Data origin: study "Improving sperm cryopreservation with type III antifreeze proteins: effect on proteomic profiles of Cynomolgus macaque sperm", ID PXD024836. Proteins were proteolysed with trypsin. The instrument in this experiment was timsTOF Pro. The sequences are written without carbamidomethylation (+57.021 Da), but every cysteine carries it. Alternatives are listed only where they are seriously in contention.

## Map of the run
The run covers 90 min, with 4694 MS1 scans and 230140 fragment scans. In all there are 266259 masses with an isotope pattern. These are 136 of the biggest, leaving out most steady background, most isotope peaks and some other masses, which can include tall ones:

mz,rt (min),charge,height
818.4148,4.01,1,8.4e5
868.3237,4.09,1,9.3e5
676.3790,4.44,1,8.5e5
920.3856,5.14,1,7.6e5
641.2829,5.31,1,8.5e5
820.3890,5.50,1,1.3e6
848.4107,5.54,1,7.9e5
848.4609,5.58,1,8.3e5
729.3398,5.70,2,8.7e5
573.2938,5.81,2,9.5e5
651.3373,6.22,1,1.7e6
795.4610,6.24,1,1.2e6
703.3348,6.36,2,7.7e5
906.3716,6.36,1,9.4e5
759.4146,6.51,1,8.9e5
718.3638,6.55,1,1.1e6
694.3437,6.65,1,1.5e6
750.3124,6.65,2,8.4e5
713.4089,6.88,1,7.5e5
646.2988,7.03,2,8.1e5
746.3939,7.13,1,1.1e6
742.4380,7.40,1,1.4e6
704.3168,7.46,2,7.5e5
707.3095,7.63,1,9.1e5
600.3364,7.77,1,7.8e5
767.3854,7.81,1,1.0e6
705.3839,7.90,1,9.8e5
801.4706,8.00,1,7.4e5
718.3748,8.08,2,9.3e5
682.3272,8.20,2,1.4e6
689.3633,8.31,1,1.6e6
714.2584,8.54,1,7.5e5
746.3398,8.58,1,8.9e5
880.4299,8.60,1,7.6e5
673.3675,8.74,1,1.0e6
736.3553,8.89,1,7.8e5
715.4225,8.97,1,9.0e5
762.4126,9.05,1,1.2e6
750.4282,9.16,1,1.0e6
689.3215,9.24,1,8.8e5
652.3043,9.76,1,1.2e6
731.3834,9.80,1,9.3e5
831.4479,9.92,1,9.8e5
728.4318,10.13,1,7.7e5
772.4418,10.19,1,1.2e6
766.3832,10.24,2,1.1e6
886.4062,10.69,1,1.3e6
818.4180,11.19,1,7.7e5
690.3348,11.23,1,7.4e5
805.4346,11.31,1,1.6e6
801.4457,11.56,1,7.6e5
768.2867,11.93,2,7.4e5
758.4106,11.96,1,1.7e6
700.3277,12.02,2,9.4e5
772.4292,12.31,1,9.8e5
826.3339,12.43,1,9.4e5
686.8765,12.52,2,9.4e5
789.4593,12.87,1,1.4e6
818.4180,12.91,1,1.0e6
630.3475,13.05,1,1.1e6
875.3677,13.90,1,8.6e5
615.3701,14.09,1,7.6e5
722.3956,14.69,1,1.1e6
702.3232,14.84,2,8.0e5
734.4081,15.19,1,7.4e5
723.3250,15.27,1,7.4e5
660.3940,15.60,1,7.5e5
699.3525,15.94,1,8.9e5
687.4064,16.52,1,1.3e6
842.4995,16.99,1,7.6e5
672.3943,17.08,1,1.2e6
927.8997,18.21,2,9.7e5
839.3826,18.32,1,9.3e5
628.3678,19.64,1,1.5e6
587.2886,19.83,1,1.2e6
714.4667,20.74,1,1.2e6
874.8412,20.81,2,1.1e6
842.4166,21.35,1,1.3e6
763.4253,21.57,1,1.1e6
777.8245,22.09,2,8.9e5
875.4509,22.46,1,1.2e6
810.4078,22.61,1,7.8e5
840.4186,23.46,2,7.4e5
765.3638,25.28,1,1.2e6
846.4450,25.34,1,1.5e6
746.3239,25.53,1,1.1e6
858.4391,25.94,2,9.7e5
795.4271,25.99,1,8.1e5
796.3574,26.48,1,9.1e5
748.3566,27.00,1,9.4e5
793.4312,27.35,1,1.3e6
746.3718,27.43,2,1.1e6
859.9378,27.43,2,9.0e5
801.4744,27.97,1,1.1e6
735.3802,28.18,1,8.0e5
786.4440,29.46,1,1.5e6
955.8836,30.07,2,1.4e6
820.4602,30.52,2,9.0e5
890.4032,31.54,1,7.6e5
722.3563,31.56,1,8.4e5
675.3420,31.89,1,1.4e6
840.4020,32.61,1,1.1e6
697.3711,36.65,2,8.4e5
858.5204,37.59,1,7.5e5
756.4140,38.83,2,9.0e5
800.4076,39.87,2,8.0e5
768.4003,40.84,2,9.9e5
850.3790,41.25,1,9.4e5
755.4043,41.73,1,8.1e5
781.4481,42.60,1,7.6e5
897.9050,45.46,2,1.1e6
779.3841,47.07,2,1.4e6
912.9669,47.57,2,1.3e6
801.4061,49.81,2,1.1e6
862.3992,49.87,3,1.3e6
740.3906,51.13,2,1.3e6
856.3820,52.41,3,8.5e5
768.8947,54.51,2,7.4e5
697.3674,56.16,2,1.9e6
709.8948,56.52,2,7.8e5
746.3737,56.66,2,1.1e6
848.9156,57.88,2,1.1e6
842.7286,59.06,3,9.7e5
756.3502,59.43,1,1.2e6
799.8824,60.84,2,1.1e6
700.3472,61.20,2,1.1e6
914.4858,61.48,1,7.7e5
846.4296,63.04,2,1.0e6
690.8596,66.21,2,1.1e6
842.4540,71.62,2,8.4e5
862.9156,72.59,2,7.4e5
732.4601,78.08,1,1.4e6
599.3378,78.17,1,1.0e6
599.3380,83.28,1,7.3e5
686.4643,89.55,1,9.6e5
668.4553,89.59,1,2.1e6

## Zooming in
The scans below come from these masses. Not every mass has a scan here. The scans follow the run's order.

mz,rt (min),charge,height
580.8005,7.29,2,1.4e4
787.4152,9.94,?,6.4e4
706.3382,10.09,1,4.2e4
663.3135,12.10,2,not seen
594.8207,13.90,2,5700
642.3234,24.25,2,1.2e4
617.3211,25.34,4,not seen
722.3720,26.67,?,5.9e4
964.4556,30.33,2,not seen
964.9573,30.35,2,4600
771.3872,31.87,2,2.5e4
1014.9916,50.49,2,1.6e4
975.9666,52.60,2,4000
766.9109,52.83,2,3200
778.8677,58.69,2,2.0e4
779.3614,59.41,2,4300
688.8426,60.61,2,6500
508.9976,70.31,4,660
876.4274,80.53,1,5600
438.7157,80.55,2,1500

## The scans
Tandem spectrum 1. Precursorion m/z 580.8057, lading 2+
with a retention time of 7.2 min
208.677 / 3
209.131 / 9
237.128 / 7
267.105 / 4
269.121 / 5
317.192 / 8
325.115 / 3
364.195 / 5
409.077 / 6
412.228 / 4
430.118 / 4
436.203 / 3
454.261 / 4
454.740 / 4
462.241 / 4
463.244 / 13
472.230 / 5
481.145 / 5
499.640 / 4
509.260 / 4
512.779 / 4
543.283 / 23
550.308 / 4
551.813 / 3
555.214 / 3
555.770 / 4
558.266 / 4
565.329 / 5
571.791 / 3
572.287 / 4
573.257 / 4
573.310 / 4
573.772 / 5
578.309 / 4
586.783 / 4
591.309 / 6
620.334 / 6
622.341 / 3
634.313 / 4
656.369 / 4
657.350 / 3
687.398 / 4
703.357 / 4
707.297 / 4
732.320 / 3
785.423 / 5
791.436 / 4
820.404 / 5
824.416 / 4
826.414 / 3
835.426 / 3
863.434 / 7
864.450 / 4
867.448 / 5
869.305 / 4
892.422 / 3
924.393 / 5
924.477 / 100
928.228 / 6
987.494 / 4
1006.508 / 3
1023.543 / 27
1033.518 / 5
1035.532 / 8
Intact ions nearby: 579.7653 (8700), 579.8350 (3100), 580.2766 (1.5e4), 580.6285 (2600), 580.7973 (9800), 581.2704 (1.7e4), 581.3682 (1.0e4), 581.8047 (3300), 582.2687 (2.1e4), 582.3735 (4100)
What each peak is: 237.128: b2+, 269.121: internal GT[-18.0106]Q, 317.192: y3+, 543.283: y5+, 571.791: prec-H2O++, 572.287: prec-NH3++, 656.369: y6+, 826.414: b8-H2O+, 867.448: y8+, 924.477: y9+, 1006.508: y10-NH3+, 1023.543: y10+
Putative peptide: HVGT[-18.0106]QLPEAAR (prob. 85%)

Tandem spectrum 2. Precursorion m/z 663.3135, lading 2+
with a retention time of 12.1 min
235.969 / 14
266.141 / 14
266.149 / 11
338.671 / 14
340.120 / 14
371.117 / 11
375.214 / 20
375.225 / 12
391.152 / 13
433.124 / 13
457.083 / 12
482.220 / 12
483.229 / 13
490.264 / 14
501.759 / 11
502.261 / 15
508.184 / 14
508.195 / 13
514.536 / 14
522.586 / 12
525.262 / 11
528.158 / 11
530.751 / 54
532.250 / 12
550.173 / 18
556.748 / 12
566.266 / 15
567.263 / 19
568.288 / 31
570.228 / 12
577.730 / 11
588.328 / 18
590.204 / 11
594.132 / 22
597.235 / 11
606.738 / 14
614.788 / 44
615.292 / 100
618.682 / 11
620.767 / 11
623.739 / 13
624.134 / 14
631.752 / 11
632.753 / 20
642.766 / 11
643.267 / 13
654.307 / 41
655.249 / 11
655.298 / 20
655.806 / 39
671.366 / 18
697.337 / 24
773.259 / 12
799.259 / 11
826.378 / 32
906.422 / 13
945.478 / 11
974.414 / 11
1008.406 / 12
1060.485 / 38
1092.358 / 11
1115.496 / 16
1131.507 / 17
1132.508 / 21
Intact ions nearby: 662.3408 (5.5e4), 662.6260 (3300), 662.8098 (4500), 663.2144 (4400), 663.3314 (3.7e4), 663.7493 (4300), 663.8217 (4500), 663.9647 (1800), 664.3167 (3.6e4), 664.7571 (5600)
What each peak is: 266.149: b3+, 482.220: y7++, 530.751: y8++, 532.250: internal PAPHE, 566.266: y9++, 567.263: b10-H2O++, 568.288: y4+, 614.788: y10++, 654.307: prec-H2O++, 697.337: y5+, 826.378: y6+, 1060.485: y8+, 1131.507: y9+, 1132.508: y9+ iso1
Putative peptide: PPAPHEEHQQR (prob. 99%)

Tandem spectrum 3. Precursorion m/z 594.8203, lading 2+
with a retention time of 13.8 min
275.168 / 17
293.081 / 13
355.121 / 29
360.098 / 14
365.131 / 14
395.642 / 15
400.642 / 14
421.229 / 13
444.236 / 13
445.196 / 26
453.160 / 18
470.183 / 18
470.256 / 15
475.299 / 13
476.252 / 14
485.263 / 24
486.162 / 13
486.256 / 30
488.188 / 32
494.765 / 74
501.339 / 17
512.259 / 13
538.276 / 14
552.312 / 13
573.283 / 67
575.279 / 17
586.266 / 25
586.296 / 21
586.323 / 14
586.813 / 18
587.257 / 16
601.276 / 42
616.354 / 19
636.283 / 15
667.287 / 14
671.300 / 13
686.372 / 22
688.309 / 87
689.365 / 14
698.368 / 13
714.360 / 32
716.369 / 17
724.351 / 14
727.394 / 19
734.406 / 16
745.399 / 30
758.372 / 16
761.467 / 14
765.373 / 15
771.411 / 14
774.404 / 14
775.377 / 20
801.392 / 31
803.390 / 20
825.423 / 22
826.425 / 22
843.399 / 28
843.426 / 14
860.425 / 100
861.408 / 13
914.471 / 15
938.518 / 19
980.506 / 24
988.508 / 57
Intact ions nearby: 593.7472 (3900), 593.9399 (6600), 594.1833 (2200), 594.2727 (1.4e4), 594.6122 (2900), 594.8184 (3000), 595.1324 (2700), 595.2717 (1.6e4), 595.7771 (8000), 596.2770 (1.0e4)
What each peak is: 275.168: y2+, 360.098: internal DED, 444.236: b4+, 470.256: internal DILQ, 486.256: y8-NH3++, 494.765: y8++, 501.339: y4+, 573.283: b5+, 616.354: y5+, 688.309: b6+, 727.394: y6-H2O+, 745.399: y6+, 801.392: b7+, 843.399: y7-NH3+, 860.425: y7+, 914.471: b8+, 988.508: y8+
Putative peptide: SLKDEDILQK (prob. 99%)

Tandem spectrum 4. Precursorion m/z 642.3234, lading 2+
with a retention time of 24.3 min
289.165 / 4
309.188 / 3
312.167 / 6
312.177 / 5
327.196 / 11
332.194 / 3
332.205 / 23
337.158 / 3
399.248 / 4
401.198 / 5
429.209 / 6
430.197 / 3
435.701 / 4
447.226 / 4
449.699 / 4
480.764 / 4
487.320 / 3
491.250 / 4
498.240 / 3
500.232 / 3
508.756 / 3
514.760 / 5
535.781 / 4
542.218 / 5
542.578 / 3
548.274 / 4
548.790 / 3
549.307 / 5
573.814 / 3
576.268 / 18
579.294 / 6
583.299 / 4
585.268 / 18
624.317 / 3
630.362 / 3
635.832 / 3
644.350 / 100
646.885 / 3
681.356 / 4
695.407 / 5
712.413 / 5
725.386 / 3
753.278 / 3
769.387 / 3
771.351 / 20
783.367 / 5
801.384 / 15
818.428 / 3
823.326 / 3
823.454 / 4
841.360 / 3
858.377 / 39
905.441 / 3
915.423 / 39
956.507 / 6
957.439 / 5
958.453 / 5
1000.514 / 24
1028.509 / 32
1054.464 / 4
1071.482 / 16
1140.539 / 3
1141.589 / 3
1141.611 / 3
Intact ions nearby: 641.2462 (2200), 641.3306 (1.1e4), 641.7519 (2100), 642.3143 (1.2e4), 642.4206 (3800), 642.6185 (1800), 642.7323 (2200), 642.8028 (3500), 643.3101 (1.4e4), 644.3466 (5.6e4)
What each peak is: 309.188: b3-H2O+, 312.177: y2+, 327.196: b3+, 498.240: y4+, 585.268: y5+, 681.356: b6-H2O+, 769.387: b7-NH3+, 771.351: y6+, 841.360: y7-NH3+, 858.377: y7+, 957.439: y8+, 1054.464: y9-NH3+, 1071.482: y9+
Putative peptide: IVNVSWSADHR (prob. 99%)

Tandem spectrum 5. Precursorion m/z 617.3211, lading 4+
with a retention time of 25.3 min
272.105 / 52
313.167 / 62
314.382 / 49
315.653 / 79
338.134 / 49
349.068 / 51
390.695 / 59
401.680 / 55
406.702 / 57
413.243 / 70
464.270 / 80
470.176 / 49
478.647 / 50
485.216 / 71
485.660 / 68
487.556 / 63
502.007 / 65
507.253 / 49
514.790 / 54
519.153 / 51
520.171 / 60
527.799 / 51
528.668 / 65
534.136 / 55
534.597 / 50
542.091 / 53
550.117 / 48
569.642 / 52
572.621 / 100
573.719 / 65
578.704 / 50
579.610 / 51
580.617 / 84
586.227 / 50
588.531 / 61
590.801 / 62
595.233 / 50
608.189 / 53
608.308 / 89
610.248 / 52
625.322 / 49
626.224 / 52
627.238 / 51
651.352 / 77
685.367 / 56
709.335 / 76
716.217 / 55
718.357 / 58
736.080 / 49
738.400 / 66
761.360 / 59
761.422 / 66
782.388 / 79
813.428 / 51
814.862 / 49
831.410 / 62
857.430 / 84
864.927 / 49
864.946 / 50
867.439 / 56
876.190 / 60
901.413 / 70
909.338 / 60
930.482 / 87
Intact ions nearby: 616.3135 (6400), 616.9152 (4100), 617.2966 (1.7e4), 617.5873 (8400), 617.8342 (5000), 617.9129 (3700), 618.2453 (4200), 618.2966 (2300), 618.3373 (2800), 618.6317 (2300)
What each peak is: 507.253: b5-NH3+, 608.308: b6-NH3+, 625.322: b6+, 651.352: y6+, 738.400: b7+, 782.388: y7+, 864.946: y16++
Putative peptide: PLQGQTLQGQVLHGQVMPAHAQK (prob. 40%)

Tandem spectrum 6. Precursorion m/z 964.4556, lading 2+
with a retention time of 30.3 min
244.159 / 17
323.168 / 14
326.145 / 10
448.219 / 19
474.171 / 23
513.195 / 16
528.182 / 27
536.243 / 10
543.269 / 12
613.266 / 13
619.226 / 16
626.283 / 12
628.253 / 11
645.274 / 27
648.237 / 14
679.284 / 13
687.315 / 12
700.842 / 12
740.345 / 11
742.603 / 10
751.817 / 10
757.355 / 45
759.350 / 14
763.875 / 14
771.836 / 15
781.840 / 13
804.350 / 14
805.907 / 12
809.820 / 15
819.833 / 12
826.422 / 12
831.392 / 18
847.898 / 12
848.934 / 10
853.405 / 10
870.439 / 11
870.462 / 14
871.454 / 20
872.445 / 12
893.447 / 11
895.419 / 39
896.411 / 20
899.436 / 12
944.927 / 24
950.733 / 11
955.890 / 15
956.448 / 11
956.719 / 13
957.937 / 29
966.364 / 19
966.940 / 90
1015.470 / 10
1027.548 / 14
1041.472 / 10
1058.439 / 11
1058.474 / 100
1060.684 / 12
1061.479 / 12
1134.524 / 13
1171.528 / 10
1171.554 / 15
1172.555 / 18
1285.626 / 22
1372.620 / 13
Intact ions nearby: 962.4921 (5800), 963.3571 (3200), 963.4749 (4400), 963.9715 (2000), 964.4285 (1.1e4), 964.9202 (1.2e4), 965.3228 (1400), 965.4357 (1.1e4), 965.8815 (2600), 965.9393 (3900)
What each peak is: 244.159: y2+, 448.219: y4+, 474.171: b4+, 528.182: b5-NH3+, 740.345: b7-NH3+, 757.355: b7+, 853.405: b8-NH3+, 870.439: b8+, 895.419: y9+, 1058.474: y10+, 1171.554: y11+, 1172.555: y11+ iso1
Putative peptide: ANQCAVLIYTSGTTGM[+15.9949]PK (prob. 90%)

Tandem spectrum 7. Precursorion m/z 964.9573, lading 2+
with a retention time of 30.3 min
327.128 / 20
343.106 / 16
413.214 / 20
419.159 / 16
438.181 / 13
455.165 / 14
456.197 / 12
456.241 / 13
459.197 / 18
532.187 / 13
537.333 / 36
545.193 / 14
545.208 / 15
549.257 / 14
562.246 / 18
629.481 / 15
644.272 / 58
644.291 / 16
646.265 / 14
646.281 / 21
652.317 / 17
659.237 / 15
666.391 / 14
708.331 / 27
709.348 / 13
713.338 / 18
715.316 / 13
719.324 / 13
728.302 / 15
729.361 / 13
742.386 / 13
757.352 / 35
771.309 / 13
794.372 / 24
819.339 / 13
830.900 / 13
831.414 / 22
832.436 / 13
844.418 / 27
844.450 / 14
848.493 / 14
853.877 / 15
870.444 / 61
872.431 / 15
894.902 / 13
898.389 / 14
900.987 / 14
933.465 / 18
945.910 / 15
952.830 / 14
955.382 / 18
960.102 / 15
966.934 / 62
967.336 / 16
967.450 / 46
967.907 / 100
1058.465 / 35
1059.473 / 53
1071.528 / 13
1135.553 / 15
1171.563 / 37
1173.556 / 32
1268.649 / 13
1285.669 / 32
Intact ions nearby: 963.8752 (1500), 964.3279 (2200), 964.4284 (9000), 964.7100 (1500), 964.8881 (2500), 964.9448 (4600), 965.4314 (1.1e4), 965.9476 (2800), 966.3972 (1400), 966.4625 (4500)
What each peak is: 545.208: b5+, 549.257: y5+, 644.291: b6+, 729.361: a7+, 757.352: b7+, 794.372: y8+, 831.414: y9-CH4SO+, 870.444: b8+, 1058.465: y10+, 1059.473: y10+ iso1, 1171.563: y11+
Putative peptide: ANQCAVLIYTSGTTGM[+15.9949]PK picked at isotope +1 (prob. 60%)

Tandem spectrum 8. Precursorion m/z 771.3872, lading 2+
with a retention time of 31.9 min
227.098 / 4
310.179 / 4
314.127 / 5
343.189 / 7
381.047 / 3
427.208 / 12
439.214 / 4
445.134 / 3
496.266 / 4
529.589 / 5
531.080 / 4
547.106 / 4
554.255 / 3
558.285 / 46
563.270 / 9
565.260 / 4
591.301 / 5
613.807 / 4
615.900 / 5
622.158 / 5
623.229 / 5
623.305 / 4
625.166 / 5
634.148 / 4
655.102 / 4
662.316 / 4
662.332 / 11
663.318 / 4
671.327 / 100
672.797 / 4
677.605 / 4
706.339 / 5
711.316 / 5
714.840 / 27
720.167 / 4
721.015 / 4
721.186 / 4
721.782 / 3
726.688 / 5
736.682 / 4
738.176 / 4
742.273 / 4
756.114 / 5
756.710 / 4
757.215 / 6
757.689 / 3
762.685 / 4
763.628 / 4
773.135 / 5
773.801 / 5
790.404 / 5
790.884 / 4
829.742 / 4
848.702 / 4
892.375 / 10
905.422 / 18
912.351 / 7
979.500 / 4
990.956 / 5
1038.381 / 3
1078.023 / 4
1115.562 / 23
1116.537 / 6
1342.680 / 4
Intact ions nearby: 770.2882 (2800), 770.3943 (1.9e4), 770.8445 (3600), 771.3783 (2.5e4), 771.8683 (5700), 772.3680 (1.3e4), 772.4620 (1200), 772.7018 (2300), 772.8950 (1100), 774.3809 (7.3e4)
What each peak is: 427.208: b4+, 558.285: y10++, 563.270: y5+, 613.807: y11-H2O++, 662.332: y12-H2O++, 671.327: y12++, 706.339: y13-NH3++, 714.840: y13++, 790.404: y7+, 905.422: y8+, 979.500: b9+, 1115.562: y10+
Putative peptide: ISPEPLDQVTESAR (prob. 90%)

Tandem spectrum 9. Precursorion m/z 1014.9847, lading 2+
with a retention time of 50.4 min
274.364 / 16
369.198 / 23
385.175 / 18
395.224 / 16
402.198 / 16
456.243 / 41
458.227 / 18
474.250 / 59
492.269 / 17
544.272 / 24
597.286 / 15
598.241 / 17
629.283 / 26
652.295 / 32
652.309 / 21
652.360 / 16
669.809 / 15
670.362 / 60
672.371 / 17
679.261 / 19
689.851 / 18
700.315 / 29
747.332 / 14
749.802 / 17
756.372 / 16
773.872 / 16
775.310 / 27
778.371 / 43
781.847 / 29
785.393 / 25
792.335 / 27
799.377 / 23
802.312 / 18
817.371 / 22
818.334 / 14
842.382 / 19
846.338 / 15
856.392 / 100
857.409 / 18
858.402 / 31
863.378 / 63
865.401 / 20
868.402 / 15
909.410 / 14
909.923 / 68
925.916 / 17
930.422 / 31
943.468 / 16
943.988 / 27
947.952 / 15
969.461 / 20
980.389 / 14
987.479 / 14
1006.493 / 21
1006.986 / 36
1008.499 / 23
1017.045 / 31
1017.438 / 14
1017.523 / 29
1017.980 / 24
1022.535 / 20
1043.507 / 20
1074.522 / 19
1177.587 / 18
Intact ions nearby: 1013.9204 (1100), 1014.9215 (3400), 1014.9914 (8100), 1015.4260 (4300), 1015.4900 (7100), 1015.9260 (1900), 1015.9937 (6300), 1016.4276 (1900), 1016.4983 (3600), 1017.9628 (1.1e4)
What each peak is: 395.224: y3+, 456.243: b5-H2O+, 474.250: b5+, 492.269: y4+, 652.309: y5+, 652.360: b7-H2O+, 670.362: b7+, 778.371: y14++, 785.393: b8+, 799.377: y6+, 856.392: y7+, 865.401: y16++, 987.479: b10+, 1006.493: prec-NH3++, 1006.986: prec-NH3++ iso1, 1074.522: b11+
Putative peptide: VISSSPVDTTSVGFCPTFK (prob. 90%)

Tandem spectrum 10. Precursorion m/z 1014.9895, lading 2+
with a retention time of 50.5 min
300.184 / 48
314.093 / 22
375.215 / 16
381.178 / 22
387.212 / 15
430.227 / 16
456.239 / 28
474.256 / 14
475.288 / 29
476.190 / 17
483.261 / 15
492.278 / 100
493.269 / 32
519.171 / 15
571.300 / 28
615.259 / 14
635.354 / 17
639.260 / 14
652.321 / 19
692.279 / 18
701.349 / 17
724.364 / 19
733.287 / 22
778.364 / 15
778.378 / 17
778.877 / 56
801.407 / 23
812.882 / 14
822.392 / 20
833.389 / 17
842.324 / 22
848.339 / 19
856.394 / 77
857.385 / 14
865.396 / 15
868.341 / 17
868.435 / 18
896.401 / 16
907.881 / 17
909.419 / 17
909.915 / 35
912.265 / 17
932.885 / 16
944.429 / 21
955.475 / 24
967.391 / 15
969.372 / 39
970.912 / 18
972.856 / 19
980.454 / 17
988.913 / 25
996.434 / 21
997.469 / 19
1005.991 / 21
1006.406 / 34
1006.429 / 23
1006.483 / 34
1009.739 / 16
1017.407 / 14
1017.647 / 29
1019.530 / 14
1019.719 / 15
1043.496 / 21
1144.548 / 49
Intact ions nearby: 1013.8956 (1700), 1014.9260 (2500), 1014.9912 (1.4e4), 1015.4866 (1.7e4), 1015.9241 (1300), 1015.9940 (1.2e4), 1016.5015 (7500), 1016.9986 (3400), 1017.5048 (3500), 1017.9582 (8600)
Same precursor as scan 9 and at about the same time. Shared peaks include that scan's b5+, y4+, y5+, y7+, y14++ and y16++.
What each peak is: 456.239: b5-H2O+, 474.256: b5+, 492.278: y4+, 571.300: b6+, 652.321: y5+, 778.378: y14++, 812.882: y15-H2O++, 856.394: y7+, 865.396: y16++, 868.435: b9-H2O+, 955.475: y8+, 1005.991: prec-H2O++, 1006.483: prec-NH3++
Putative peptide: VISSSPVDTTSVGFCPTFK (prob. 90%)

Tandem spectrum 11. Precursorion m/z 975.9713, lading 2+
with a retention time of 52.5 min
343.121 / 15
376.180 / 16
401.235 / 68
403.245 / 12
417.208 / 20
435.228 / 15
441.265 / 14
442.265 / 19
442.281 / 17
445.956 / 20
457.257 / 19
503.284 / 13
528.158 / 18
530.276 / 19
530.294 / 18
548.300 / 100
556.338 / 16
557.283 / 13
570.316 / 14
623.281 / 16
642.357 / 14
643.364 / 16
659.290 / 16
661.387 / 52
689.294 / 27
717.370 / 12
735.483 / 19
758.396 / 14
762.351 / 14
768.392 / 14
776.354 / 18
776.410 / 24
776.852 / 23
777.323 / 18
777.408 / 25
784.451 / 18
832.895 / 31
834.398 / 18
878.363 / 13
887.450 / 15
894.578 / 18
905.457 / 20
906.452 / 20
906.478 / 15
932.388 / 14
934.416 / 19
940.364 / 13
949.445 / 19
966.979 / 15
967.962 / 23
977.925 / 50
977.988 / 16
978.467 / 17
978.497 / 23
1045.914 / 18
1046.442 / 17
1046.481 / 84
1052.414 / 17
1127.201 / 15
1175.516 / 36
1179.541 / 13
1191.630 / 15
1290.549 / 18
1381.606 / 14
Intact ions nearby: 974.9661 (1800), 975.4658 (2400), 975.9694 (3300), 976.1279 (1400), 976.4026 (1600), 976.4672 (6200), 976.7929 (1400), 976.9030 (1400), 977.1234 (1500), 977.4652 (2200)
What each peak is: 376.180: internal FLD, 401.235: b4+, 442.281: y4+, 530.294: b5-H2O+, 548.300: b5+, 643.364: b6-H2O+, 661.387: b6+, 758.396: b7-H2O+, 776.410: b7+, 887.450: b8-H2O+, 905.457: b8+, 906.452: b8+ iso1, 932.388: y9-NH3+, 949.445: y9+, 966.979: prec-H2O++, 1046.481: y10+, 1175.516: y11+, 1290.549: y12+
Putative peptide: SSIIFLDEPSTGM[+15.9949]DPVAR (prob. 90%)

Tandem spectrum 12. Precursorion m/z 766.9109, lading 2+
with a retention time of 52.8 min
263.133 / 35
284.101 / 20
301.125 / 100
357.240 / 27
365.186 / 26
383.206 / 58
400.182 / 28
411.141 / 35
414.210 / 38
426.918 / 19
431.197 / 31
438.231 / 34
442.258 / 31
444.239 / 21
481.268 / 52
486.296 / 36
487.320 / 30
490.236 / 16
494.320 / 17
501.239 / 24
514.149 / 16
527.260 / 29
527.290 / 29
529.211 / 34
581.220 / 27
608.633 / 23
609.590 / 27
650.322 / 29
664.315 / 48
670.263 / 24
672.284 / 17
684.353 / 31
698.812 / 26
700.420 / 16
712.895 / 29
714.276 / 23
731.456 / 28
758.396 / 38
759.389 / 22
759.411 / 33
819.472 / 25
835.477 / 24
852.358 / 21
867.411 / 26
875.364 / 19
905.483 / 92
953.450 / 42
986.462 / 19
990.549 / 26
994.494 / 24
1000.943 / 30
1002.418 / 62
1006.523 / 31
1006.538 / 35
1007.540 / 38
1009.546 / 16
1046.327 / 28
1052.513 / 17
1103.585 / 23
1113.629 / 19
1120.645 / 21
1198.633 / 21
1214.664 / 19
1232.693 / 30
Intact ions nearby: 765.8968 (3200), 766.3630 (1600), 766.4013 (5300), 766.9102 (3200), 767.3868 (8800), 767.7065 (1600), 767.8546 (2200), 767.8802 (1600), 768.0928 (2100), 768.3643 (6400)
What each peak is: 284.101: b2-NH3+, 301.125: b2+, 414.210: b3+, 442.258: internal NLLT, 444.239: y8-H2O++, 487.320: y4+, 527.290: b4+, 758.396: prec-NH3++, 905.483: y8+, 1006.538: y9+, 1007.540: y9+ iso1, 1214.664: y11-H2O+, 1232.693: y11+
Putative peptide: WNLLTSETTQIVK (prob. 90%)

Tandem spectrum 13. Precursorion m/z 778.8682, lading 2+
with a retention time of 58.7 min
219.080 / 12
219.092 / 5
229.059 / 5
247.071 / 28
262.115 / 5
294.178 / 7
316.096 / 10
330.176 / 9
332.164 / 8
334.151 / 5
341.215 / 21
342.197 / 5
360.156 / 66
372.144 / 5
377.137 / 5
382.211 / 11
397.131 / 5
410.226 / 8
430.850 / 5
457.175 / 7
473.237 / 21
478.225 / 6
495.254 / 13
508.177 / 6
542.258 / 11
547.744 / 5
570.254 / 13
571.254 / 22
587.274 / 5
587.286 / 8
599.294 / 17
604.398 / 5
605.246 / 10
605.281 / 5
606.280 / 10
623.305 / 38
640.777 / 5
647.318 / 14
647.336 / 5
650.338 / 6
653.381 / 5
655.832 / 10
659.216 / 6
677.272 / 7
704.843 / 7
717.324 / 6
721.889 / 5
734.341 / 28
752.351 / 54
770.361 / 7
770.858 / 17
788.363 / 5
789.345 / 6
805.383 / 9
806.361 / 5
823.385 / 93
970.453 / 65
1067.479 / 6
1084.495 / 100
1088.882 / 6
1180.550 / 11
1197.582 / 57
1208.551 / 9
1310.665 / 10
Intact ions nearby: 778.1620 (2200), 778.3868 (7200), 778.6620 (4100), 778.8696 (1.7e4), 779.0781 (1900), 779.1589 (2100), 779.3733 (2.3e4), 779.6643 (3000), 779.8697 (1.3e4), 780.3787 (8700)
What each peak is: 219.080: a2+, 229.059: b2-H2O+, 247.071: b2+, 262.115: internal NF, 294.178: y2+, 332.164: a3+, 341.215: internal ILN, 360.156: b3+, 473.237: b4+, 478.225: y4-NH3+, 495.254: y4+, 570.254: b5-NH3+, 587.286: b5+, 599.294: y10++, 606.280: y5-NH3+, 623.305: y5+, 647.318: y11-NH3++, 655.832: y11++, 717.324: b6-NH3+, 734.341: b6+, 752.351: y6+, 770.361: prec-NH3++, 788.363: b7-NH3+, 805.383: b7+, 806.361: y7-NH3+, 823.385: y7+, 970.453: y8+, 1067.479: y9-NH3+, 1084.495: y9+, 1180.550: y10-NH3+, 1197.582: y10+, 1310.665: y11+
Putative peptide: DMILNFAEQNSFK (prob. 99%)

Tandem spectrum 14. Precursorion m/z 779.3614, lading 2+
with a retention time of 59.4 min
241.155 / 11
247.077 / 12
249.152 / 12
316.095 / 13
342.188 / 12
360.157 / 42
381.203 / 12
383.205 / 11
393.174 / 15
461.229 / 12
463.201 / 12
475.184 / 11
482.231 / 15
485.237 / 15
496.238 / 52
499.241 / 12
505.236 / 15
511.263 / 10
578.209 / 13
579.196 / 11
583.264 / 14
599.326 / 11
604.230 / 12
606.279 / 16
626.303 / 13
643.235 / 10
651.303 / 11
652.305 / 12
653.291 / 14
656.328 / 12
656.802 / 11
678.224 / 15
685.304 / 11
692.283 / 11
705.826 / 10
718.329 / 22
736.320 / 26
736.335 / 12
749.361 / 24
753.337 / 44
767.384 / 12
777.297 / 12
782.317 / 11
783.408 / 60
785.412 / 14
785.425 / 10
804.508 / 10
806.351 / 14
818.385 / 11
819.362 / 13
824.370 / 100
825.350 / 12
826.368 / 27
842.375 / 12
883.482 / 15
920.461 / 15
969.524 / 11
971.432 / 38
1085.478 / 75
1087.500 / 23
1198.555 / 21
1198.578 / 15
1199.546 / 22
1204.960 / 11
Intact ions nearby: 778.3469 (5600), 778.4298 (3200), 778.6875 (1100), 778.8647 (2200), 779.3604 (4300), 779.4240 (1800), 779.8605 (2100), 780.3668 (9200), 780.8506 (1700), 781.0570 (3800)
Against scan 13, this peptide measures about 0.99 Da heavier. The peaks in common include that scan's b2+ and b3+. Shifted by that mass: scan 13's y4+ to 496.238, y6+ to 753.337, y7+ to 824.370, y8+ to 971.432, y9+ to 1085.478.
What each peak is: 247.077: b2+, 360.157: b3+, 496.238: y4+, 606.279: y5-H2O+, 656.328: y11++, 736.320: y6-NH3+, 753.337: y6+, 806.351: y7-H2O+, 824.370: y7+, 971.432: y8+, 1085.478: y9+, 1198.578: y10+
Putative peptide: DMILNFAEQN[+0.9840]SFK (prob. 90%)

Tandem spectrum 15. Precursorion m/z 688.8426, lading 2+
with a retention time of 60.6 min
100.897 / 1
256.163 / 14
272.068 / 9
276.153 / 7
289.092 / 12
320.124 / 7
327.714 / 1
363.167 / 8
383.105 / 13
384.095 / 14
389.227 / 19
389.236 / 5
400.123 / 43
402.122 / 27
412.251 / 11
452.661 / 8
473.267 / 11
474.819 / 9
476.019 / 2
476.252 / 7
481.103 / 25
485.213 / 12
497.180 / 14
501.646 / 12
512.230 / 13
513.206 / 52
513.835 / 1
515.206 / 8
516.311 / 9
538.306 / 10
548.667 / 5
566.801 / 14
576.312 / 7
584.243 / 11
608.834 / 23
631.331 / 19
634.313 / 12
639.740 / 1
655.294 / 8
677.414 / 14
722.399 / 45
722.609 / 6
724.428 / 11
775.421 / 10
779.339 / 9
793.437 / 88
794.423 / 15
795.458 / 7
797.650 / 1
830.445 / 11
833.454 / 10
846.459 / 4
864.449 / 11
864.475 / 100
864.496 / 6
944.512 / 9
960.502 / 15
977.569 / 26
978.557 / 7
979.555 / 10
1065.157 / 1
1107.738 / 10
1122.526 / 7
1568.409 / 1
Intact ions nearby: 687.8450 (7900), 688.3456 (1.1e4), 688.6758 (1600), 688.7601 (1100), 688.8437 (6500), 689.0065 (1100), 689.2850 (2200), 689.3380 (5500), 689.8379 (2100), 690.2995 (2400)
What each peak is: 256.163: internal LAA, 272.068: b2-NH3+, 276.153: y2+, 289.092: b2+, 383.105: b3-NH3+, 389.236: y3+, 400.123: b3+, 485.213: a4+, 513.206: b4+, 584.243: b5+, 608.834: y11++, 722.399: y6+, 775.421: y7-H2O+, 793.437: y7+, 846.459: y8-H2O+, 864.475: y8+, 977.569: y9+
Putative peptide: CQQ[-17.0265]LAAYGILEK (prob. 75%)

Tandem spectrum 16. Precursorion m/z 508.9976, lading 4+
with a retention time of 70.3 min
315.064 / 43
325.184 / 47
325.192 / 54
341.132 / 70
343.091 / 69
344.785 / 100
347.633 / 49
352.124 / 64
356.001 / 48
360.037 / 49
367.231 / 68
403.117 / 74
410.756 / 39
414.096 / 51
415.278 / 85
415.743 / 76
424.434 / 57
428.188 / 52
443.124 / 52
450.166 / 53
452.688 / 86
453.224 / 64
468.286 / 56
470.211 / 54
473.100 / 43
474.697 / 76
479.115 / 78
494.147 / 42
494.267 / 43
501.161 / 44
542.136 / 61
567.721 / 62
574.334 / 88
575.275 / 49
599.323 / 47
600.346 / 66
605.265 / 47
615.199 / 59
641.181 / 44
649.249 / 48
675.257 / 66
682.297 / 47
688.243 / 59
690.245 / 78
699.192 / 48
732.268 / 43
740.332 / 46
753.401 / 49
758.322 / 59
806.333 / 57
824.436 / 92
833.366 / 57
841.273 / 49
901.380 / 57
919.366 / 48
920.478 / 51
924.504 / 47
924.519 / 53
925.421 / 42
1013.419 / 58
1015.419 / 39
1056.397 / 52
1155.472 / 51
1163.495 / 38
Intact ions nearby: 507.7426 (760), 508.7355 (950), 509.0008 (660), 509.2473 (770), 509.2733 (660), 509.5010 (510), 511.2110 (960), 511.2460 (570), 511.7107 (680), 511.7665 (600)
What each peak is: nothing assigned
Putative peptide: none found

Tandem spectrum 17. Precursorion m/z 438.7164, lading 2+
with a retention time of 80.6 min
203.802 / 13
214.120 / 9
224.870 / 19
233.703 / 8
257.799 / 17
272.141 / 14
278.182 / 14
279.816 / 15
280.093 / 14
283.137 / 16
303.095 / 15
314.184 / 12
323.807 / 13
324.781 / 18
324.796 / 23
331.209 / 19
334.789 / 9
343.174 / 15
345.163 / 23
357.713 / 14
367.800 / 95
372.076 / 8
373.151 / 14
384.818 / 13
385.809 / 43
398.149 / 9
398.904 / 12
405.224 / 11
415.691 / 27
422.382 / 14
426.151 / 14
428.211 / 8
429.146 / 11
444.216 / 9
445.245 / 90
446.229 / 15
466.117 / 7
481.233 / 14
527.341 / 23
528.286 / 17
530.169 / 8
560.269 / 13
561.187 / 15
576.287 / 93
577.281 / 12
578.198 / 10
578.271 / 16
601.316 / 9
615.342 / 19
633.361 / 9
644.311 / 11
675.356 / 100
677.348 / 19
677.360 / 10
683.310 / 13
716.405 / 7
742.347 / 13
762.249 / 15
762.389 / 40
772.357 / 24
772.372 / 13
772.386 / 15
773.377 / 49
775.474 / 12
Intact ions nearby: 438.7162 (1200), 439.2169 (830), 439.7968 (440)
What each peak is: 283.137: b3-H2O+, 314.184: y3-NH3+, 331.209: y3+, 445.245: y4+, 576.287: y5+, 675.356: y6+, 762.389: y7+
Putative peptide: NSVMNVGR (prob. 99%)

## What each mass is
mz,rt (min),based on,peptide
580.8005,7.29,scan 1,HVGT[-18.0106]QLPEAAR
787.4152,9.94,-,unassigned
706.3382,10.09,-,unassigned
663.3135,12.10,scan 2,PPAPHEEHQQR
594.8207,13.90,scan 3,SLKDEDILQK
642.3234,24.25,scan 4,IVNVSWSADHR
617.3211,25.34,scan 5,PLQGQTLQGQVLHGQVMPAHAQK (only a guess)
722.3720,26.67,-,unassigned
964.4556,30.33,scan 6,ANQCAVLIYTSGTTGM[+15.9949]PK
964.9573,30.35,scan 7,ANQCAVLIYTSGTTGM[+15.9949]PK picked at isotope +1 (uncertain)
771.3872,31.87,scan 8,ISPEPLDQVTESAR
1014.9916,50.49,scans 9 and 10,VISSSPVDTTSVGFCPTFK
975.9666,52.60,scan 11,SSIIFLDEPSTGM[+15.9949]DPVAR
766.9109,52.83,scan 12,WNLLTSETTQIVK
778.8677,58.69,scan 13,DMILNFAEQNSFK
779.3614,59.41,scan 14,DMILNFAEQN[+0.9840]SFK
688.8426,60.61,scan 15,CQQ[-17.0265]LAAYGILEK (uncertain)
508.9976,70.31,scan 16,unassigned
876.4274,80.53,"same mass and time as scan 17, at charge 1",NSVMNVGR
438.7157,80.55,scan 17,NSVMNVGR